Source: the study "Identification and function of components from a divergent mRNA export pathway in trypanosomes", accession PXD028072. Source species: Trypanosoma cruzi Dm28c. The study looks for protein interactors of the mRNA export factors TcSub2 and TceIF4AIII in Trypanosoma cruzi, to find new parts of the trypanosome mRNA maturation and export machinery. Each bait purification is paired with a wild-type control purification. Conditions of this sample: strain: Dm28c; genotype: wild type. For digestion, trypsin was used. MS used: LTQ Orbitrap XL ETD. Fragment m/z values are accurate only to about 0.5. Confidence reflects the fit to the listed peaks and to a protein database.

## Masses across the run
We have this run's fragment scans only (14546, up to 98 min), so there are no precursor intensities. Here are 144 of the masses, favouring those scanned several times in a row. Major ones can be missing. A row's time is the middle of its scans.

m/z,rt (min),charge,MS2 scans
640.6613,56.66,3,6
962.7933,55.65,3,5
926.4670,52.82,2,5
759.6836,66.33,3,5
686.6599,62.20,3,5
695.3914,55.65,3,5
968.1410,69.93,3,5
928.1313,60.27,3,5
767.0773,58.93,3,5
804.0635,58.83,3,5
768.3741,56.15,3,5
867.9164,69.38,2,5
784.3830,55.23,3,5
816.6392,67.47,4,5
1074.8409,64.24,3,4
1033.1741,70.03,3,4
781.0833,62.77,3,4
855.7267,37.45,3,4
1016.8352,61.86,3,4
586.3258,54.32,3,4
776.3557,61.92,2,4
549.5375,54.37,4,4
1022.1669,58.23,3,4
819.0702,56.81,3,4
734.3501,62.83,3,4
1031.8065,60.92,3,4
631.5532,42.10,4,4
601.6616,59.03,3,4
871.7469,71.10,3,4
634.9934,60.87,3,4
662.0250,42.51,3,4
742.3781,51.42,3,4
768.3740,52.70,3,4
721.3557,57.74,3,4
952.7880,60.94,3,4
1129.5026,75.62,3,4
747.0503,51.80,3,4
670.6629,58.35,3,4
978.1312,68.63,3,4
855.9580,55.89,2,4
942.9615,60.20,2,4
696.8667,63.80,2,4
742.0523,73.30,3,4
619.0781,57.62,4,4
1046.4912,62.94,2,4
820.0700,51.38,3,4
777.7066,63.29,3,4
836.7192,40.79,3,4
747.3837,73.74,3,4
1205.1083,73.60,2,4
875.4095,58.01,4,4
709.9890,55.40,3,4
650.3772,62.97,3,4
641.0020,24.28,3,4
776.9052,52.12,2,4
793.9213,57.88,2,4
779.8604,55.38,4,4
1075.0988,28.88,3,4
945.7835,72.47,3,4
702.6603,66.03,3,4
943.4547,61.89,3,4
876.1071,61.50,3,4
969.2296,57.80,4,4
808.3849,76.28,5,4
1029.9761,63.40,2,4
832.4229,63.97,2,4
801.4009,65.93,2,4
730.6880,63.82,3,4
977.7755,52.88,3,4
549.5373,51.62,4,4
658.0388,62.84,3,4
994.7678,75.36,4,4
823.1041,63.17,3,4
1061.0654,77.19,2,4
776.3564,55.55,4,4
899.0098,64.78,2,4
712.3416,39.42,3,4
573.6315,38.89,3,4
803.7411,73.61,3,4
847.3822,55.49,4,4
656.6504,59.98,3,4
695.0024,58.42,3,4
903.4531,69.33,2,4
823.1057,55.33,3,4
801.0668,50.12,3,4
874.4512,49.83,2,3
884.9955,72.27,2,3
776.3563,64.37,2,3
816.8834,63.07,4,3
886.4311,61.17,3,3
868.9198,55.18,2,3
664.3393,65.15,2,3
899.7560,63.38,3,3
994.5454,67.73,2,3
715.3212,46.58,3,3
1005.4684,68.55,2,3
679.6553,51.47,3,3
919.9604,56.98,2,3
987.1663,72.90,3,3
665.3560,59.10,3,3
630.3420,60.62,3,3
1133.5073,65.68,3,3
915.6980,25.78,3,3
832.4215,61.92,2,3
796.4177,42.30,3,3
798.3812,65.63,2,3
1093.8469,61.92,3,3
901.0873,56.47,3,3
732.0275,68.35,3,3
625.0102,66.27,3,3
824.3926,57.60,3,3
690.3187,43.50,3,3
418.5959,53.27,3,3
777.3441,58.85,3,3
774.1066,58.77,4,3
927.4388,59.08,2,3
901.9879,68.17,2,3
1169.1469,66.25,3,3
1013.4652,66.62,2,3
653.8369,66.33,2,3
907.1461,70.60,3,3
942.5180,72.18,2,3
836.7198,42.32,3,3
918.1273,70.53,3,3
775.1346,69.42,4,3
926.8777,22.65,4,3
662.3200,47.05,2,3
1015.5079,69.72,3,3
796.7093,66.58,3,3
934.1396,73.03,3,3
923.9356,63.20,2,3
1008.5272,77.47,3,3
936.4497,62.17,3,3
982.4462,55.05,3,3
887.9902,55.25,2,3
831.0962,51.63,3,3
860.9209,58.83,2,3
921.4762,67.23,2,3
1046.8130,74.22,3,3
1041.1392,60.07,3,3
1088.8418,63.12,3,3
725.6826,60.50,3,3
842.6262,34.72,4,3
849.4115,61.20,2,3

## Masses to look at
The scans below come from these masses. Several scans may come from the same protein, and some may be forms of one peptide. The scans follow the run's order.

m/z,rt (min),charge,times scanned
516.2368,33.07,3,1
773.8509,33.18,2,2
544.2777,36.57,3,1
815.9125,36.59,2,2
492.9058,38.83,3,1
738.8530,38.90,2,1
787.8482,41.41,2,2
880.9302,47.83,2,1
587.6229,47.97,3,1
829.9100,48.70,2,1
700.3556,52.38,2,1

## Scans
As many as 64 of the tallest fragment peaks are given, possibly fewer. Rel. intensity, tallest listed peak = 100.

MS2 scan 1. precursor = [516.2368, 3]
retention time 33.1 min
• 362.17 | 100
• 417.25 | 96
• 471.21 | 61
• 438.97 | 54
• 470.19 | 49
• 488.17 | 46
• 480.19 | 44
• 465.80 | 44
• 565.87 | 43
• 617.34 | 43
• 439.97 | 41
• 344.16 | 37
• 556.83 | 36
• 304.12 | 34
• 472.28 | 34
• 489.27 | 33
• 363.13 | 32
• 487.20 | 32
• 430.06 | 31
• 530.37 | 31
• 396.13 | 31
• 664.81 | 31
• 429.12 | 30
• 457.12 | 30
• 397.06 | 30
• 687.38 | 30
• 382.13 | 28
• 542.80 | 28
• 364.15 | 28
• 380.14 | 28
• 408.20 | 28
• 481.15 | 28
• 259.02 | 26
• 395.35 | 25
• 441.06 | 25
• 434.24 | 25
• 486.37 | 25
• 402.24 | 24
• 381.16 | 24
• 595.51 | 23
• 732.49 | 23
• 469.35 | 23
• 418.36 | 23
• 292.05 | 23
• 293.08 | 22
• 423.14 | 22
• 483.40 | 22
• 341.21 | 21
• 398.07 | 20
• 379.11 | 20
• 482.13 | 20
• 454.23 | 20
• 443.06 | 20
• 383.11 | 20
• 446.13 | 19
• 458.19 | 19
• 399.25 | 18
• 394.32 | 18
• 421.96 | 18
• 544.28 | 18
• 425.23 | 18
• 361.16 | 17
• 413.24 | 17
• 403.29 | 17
Peak labels:
y2	304.12
b5²⁺	344.16
b6²⁺	408.20
y3	417.25
y3 M+1	418.36
b7²⁺	465.80
y4	530.37
b9²⁺	565.87
y5	617.34
y6	732.49
Candidates:
  HPEYC[+57.0215]QDSLLER [very high]
From: Glutamate dehydrogenase (C4B63_57g131, O61083)

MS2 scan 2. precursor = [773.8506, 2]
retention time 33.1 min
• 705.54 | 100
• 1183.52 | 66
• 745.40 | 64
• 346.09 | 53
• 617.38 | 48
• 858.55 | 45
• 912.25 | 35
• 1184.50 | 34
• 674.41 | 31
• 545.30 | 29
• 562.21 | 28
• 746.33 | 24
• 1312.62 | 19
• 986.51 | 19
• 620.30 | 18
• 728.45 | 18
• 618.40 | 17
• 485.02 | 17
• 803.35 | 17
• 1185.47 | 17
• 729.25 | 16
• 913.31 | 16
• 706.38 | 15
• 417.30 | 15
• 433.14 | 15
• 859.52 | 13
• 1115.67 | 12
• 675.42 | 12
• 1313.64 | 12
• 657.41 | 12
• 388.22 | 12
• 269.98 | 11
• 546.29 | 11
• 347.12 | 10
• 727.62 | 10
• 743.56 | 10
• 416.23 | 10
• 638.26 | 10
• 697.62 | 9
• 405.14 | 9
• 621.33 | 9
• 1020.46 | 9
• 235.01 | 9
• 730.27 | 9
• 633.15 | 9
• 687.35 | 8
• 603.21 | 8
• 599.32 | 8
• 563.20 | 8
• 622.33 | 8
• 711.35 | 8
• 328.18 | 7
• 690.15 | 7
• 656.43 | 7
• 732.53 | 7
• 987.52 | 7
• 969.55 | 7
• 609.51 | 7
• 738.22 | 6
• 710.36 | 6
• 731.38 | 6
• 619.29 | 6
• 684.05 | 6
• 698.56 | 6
The same neutral mass as scan 1, at another charge and at about the same time. Recurring here: scan 1's y3, y5 and y6.
Peak labels:
b2	235.01
b3-H2O	346.09
y3	417.30
y5-H2O	599.32
y5	617.38
y5 M+1	618.40
b5	687.35
y11²⁺	705.54
y6	732.53
b7-H2O	912.25
y8	1020.46
y9	1183.52
y9 M+1	1184.50
y10	1312.62
y10 M+1	1313.64
Candidates:
  HPEYC[+57.0215]QDSLLER [very high]
From: Glutamate dehydrogenase (C4B63_57g131, O61083)

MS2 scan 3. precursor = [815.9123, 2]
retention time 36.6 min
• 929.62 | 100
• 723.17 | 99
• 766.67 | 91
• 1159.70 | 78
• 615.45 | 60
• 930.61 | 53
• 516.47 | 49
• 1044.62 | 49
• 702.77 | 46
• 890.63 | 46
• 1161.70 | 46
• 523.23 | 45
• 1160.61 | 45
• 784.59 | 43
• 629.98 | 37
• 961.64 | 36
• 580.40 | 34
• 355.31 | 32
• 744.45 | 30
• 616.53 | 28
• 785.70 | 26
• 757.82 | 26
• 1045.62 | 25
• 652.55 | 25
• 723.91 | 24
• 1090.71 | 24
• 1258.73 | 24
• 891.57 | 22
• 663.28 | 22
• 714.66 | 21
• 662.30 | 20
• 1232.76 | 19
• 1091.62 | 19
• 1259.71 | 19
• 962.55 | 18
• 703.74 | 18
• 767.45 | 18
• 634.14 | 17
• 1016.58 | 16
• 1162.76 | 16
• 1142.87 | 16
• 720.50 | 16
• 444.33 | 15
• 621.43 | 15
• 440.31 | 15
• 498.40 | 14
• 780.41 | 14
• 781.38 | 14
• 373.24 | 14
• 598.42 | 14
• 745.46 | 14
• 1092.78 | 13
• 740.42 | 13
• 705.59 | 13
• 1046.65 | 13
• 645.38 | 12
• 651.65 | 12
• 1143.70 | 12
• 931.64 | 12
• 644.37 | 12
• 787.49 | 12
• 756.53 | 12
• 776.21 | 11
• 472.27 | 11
Peak labels:
b3-H2O	355.31
b3	373.24
a4	444.33
b4	472.27
y4-H2O	498.40
y4	516.47
y10²⁺	580.40
y5-NH3	598.42
y5	615.45
y5 M+1	616.53
y11²⁺	629.98
y12²⁺	723.17
y6	744.45
y6 M+1	745.46
y13²⁺	766.67
y8	929.62
y8 M+1	930.61
b9	1016.58
y9	1044.62
y9 M+1	1045.62
y10	1159.70
y10 M+1	1160.61
y11	1258.73
y11 M+1	1259.71
Candidates:
  VSWVDDKGEVQVNR [very high]
From: Glutamate dehydrogenase (C4B63_57g131, O61083)

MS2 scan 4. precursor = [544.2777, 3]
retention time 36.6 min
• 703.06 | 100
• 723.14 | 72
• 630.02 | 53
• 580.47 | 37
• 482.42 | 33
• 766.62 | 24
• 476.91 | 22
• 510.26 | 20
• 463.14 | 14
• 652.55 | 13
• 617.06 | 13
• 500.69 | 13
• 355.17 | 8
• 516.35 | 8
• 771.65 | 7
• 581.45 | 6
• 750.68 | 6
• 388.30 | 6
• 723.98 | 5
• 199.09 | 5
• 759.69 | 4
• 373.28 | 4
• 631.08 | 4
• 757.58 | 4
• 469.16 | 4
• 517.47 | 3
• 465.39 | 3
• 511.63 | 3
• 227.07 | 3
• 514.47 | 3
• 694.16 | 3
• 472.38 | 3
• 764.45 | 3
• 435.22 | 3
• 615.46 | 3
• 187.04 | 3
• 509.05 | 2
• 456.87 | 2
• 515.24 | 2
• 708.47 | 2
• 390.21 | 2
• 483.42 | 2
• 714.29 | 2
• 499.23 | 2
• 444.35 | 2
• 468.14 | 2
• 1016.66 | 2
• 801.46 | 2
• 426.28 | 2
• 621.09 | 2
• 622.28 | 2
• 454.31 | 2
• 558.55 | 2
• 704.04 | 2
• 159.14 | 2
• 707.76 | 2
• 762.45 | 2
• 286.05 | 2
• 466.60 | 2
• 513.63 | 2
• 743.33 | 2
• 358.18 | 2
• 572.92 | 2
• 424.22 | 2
Same neutral mass as scan 3, in a different charge state and at about the same time. Recurring here: scan 3's b4, b9, y4, y5, y10²⁺, y11²⁺, y12²⁺ and y13²⁺.
Peak labels:
b2	187.04
b3-H2O	355.17
b3	373.28
y3	388.30
b4-H2O	454.31
y8²⁺	465.39
b4	472.38
y12³⁺	482.42
y4	516.35
y4 M+1	517.47
b10²⁺	558.55
y10²⁺	580.47
y5	615.46
y11²⁺	630.02
y12²⁺	723.14
y13²⁺	766.62
y7	801.46
b9	1016.66
Candidates:
  VSWVDDKGEVQVNR [very high]
From: Glutamate dehydrogenase (C4B63_57g131, O61083)

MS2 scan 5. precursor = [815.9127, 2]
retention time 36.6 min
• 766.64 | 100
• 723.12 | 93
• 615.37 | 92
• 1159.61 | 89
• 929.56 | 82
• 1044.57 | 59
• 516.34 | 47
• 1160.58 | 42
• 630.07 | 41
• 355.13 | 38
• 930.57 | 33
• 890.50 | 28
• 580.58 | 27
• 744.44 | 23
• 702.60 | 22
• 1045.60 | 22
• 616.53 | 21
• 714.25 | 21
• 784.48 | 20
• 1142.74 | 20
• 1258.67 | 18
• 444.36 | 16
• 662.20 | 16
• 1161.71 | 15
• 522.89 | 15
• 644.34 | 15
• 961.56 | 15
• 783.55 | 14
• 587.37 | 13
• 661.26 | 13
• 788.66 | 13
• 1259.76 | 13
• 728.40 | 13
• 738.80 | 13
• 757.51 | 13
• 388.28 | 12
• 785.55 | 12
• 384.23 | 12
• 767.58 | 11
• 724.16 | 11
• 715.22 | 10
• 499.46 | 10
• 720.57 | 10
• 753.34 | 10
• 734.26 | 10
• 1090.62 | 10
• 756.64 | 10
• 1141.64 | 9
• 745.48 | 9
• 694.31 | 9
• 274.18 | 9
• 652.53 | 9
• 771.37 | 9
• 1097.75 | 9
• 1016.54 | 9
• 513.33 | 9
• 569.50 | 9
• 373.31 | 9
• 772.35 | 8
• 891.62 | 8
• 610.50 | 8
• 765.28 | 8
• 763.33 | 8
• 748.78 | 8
The same neutral mass as scan 4, in a different charge state and at about the same time. Shared peaks include scan 4's b9, y3, y4, y5, y10²⁺, y11²⁺, y12²⁺ and y13²⁺.
Peak labels:
b3-H2O	355.13
b3	373.31
y3	388.28
a4 or b8²⁺	444.36
y4	516.34
y9²⁺	522.89
y10²⁺	580.58
b5	587.37
y5	615.37
y5 M+1	616.53
y11²⁺	630.07
y12²⁺	723.12
y6	744.44
y6 M+1	745.48
y13²⁺	766.64
y8	929.56
y8 M+1	930.57
b9	1016.54
y9	1044.57
y9 M+1	1045.60
y10-H2O	1141.64
y10	1159.61
y10 M+1	1160.58
y11	1258.67
y11 M+1	1259.76
Candidates:
  VSWVDDKGEVQVNR [very high]
From: Glutamate dehydrogenase (C4B63_57g131, O61083)

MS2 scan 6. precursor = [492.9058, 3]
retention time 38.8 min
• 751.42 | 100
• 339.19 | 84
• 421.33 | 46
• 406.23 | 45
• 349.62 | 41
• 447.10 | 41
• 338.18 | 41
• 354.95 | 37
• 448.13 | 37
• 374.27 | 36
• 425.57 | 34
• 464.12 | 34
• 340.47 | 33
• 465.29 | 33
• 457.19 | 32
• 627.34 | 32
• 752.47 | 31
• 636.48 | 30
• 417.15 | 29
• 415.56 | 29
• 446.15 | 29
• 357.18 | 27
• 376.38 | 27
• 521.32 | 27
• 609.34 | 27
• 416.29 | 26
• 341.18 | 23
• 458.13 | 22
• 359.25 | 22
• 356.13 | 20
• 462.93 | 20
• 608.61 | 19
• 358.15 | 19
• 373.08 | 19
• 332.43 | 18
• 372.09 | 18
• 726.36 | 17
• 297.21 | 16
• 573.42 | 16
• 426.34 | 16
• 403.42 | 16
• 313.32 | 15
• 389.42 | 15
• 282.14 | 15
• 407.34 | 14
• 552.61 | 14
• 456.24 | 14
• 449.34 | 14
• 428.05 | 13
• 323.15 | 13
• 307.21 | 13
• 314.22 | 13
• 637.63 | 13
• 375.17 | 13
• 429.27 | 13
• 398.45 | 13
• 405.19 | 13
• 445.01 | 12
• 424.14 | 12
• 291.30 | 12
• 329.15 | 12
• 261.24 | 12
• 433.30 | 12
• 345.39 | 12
Peak labels:
y2	261.24
y3	374.27
y3 M+1	375.17
y6²⁺	376.38
b7²⁺	421.33
y7²⁺	425.57
y4	521.32
b5	627.34
y5	636.48
y5 M+1	637.63
b6	726.36
y6	751.42
y6 M+1	752.47
Candidates:
  M[+15.9949]KYTSVDDFINK [very high]
From: Glutamate dehydrogenase (C4B63_57g131, O61083)

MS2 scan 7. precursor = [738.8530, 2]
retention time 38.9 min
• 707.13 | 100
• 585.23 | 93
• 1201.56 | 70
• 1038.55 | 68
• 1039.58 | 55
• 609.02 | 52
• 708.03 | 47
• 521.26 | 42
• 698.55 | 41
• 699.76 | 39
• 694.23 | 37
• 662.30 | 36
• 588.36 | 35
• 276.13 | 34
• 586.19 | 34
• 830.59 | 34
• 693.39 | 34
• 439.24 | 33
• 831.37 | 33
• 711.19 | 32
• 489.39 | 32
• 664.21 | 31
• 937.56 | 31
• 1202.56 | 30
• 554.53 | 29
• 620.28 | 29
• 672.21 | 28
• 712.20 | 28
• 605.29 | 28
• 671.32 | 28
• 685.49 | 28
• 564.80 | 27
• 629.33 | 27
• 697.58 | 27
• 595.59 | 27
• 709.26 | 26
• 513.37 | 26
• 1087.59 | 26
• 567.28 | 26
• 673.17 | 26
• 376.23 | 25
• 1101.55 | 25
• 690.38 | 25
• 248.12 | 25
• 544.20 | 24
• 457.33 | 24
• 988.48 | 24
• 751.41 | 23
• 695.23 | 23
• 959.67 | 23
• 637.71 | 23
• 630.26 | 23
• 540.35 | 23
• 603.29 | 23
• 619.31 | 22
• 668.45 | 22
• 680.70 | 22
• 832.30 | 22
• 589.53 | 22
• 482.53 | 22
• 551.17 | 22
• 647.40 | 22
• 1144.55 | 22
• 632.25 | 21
The same neutral mass as scan 6, in a different charge state and at about the same time. Shared peaks include that scan's y4, y6 and y6²⁺.
Peak labels:
a2	248.12
b2	276.13
y6²⁺	376.23
b3	439.24
y4	521.26
b4	540.35
b10²⁺	609.02
y5-NH3	619.31
y6	751.41
y8	937.56
y9	1038.55
y9 M+1	1039.58
y10	1201.56
y10 M+1	1202.56
Candidates:
  M[+15.9949]KYTSVDDFINK [high]
From: Glutamate dehydrogenase (C4B63_57g131, O61083)

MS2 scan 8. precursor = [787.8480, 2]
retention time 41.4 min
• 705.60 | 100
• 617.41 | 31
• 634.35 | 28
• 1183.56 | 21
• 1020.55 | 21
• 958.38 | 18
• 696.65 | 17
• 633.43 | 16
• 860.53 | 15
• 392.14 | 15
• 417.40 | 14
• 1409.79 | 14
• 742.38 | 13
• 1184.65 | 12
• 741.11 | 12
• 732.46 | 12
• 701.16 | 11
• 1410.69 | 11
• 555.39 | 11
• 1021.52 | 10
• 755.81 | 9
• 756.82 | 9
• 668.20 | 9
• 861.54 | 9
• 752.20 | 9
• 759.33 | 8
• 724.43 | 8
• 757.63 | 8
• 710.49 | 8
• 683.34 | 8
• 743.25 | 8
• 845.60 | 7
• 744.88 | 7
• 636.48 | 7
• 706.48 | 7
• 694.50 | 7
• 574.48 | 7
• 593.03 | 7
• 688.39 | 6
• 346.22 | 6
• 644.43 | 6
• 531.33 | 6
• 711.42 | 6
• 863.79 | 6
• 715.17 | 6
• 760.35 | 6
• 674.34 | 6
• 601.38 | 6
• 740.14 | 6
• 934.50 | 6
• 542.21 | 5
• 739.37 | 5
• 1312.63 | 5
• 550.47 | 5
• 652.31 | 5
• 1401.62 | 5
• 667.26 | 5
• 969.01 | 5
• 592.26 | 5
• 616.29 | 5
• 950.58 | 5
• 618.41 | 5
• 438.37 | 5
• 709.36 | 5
Against scan 1, the neutral mass is about 27.99 Da heavier. Shared peaks include scan 1's y3, y5 and y6.
Peak labels:
b3	392.14
y3	417.40
b4	555.39
y5	617.41
y5 M+1	618.41
b11²⁺	701.16
y11²⁺	705.60
b5	715.17
y6	732.46
y7	860.53
y7 M+1	861.54
b7	958.38
y8	1020.55
y8 M+1	1021.52
y9	1183.56
y9 M+1	1184.65
y10	1312.63
y11	1409.79
y11 M+1	1410.69
Candidates:
  [+27.9949]-HPEYC[+57.0215]QDSLLER [high]
From: Glutamate dehydrogenase (C4B63_57g131, O61083)

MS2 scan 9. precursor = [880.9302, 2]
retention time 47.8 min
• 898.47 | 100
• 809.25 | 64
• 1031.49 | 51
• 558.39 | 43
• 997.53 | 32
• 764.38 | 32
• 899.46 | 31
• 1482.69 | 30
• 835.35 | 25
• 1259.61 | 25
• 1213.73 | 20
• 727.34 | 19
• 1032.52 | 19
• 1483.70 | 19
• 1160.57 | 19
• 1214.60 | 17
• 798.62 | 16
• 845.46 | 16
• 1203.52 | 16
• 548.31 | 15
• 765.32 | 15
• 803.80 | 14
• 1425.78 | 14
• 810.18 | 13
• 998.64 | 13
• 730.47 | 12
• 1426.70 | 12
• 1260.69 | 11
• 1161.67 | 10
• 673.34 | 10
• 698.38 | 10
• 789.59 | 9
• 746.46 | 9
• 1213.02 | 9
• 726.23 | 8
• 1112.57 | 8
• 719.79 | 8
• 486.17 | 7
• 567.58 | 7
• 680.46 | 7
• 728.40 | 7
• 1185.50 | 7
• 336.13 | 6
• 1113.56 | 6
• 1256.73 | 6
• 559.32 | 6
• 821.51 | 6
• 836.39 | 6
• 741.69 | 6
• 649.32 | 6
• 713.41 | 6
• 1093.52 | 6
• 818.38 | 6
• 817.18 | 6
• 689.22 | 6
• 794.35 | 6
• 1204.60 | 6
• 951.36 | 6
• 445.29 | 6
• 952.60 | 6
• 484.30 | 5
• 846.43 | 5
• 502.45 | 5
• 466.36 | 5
Peak labels:
b3	336.13
y5	445.29
b5	548.31
y6	558.39
y6 M+1	559.32
b6	649.32
y7	673.34
y8	730.47
b7-H2O	746.46
b7	764.38
b7 M+1	765.32
y17-H2O²⁺	789.59
y17²⁺	798.62
a8	835.35
b8-H2O	845.46
y10	898.47
y10 M+1	899.46
y11	997.53
y11 M+1	998.64
b10	1031.49
b10 M+1	1032.52
y12	1112.57
y12 M+1	1113.56
b12-H2O	1185.50
b12	1203.52
b12 M+1	1204.60
y13	1213.73
y13 M+1	1214.60
y15	1425.78
y15 M+1	1426.70
y16	1482.69
y16 M+1	1483.70
Candidates:
  [+27.9949]-HIGPDTDVPAGDIGVGGR [high]
From: Glutamate dehydrogenase (C4B63_57g131, O61083)

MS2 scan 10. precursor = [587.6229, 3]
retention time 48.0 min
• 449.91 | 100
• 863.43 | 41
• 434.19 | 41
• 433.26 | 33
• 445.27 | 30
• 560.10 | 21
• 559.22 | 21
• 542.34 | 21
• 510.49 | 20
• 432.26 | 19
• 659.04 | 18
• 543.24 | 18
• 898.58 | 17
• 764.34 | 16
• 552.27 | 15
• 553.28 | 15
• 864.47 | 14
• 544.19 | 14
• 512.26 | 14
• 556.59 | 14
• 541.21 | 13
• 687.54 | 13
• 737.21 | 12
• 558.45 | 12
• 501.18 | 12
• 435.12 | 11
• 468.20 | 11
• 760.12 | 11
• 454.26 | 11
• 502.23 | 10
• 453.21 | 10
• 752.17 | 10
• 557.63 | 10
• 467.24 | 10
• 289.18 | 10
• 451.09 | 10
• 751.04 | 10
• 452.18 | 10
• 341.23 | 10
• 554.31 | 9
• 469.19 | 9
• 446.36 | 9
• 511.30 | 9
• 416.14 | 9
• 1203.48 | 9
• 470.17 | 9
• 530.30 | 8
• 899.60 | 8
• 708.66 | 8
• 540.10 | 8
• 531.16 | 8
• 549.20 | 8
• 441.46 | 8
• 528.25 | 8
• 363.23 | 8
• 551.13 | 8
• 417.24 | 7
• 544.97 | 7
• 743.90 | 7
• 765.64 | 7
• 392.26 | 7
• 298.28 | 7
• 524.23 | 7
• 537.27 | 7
The same neutral mass as scan 9, in a different charge state and at about the same time. Shared peaks include that scan's b7, b12, y5, y6 and y10.
Peak labels:
y3	289.18
y9-H2O²⁺	392.26
b8²⁺	432.26
b4	433.26
y5	445.27
y5 M+1	446.36
y10²⁺	449.91
b5-H2O	530.30
y6	558.45
b13²⁺	659.04
b14²⁺	687.54
b15²⁺	737.21
b7	764.34
b16²⁺	765.64
b8	863.43
b8 M+1	864.47
y10	898.58
y10 M+1	899.60
b12	1203.48
Candidates:
  [+27.9949]-HIGPDTDVPAGDIGVGGR [high]
From: Glutamate dehydrogenase (C4B63_57g131, O61083)

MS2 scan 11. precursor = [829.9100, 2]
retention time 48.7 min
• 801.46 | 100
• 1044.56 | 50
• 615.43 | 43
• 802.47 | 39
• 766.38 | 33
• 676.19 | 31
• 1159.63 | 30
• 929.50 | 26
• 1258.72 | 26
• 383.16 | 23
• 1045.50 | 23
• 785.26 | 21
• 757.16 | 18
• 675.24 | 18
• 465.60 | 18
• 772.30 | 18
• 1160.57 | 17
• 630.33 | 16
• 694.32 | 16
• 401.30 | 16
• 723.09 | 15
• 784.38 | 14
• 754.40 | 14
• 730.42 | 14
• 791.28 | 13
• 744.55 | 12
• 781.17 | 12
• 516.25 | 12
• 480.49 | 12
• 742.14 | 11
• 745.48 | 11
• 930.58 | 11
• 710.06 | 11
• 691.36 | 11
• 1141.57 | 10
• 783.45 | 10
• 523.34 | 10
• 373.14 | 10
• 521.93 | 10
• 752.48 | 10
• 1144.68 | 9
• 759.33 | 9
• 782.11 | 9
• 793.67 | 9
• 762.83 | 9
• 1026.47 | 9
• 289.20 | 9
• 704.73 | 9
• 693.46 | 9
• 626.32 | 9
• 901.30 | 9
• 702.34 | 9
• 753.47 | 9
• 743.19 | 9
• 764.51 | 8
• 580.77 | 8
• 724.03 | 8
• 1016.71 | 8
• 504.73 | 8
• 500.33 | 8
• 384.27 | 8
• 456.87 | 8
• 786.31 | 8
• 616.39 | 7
Against scan 4, this peptide measures about 27.99 Da heavier. The peaks in common include that scan's y4, y5, y7, y12²⁺ and y13²⁺. Moved by the same mass: scan 4's b4 to 500.33.
Peak labels:
y2	289.20
b3-H2O	383.16
b3 or y7²⁺	401.30
b4	500.33
y4	516.25
y5	615.43
y5 M+1	616.39
a6	702.34
y12²⁺	723.09
b6	730.42
y6	744.55
y13²⁺	766.38
y7-H2O	783.45
y7	801.46
y7 M+1	802.47
y8	929.50
y8 M+1	930.58
y9 or b9	1044.56
y10	1159.63
y10 M+1	1160.57
y11	1258.72
Candidates:
  [+27.9949]-VSWVDDKGEVQVNR [high]
From: Glutamate dehydrogenase (C4B63_57g131, O61083)

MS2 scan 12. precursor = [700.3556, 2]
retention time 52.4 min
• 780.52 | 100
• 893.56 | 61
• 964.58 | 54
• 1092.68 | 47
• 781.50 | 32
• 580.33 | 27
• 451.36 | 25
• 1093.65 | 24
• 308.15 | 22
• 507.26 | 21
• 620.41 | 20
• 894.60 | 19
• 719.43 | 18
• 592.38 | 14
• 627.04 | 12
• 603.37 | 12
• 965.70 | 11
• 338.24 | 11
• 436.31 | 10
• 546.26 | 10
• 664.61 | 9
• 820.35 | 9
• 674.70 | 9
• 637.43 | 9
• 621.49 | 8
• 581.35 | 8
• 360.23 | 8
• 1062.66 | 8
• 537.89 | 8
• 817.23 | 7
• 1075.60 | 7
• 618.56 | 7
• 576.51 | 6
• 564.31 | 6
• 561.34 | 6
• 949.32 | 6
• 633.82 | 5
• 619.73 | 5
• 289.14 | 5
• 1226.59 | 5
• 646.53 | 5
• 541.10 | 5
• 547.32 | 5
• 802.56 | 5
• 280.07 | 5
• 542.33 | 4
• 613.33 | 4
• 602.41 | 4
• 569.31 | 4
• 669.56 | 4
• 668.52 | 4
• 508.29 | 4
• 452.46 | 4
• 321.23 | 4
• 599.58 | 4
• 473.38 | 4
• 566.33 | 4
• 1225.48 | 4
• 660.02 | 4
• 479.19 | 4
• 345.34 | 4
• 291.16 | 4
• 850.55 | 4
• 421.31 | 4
Peak labels:
a2	280.07
b2-NH3	291.16
b2	308.15
y2-NH3	321.23
y2	338.24
b3	436.31
y3	451.36
y3 M+1	452.46
a4	479.19
b4	507.26
b4 M+1	508.29
y4	580.33
y4 M+1	581.35
a5	592.38
b5-H2O	602.41
b5-NH3	603.37
b5	620.41
b5 M+1	621.49
y10²⁺	627.04
b6	719.43
y6	780.52
y6 M+1	781.50
b7-H2O	802.56
b7	820.35
y7	893.56
y7 M+1	894.60
y8	964.58
y8 M+1	965.70
b9	1062.66
y9-NH3	1075.60
y9	1092.68
y9 M+1	1093.65
Candidates:
  FC[+57.0215]QALVTELYR [very high]
From: Glutamate dehydrogenase (C4B63_57g131, O61083)

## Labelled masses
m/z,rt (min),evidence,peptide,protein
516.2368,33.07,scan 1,HPEYC[+57.0215]QDSLLER,Glutamate dehydrogenase (O61083)
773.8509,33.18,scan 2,HPEYC[+57.0215]QDSLLER,Glutamate dehydrogenase (O61083)
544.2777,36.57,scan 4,VSWVDDKGEVQVNR,Glutamate dehydrogenase (O61083)
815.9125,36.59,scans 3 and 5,VSWVDDKGEVQVNR,Glutamate dehydrogenase (O61083)
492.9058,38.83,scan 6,M[+15.9949]KYTSVDDFINK,Glutamate dehydrogenase (O61083)
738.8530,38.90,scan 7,M[+15.9949]KYTSVDDFINK,Glutamate dehydrogenase (O61083)
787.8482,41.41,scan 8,[+27.9949]-HPEYC[+57.0215]QDSLLER,Glutamate dehydrogenase (O61083)
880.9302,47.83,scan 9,[+27.9949]-HIGPDTDVPAGDIGVGGR,Glutamate dehydrogenase (O61083)
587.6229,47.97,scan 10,[+27.9949]-HIGPDTDVPAGDIGVGGR,Glutamate dehydrogenase (O61083)
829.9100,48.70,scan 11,[+27.9949]-VSWVDDKGEVQVNR,Glutamate dehydrogenase (O61083)
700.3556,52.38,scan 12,FC[+57.0215]QALVTELYR,Glutamate dehydrogenase (O61083)

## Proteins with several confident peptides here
- Scans 1, 2, 3, 4, 5, 6, 7, 8, 9, 10, 11 and 12: 5 peptides of Glutamate dehydrogenase (C4B63_57g131, O61083). These scans cover residues 1-12, 42-53, 65-78 and 146-174 of its 447 residues.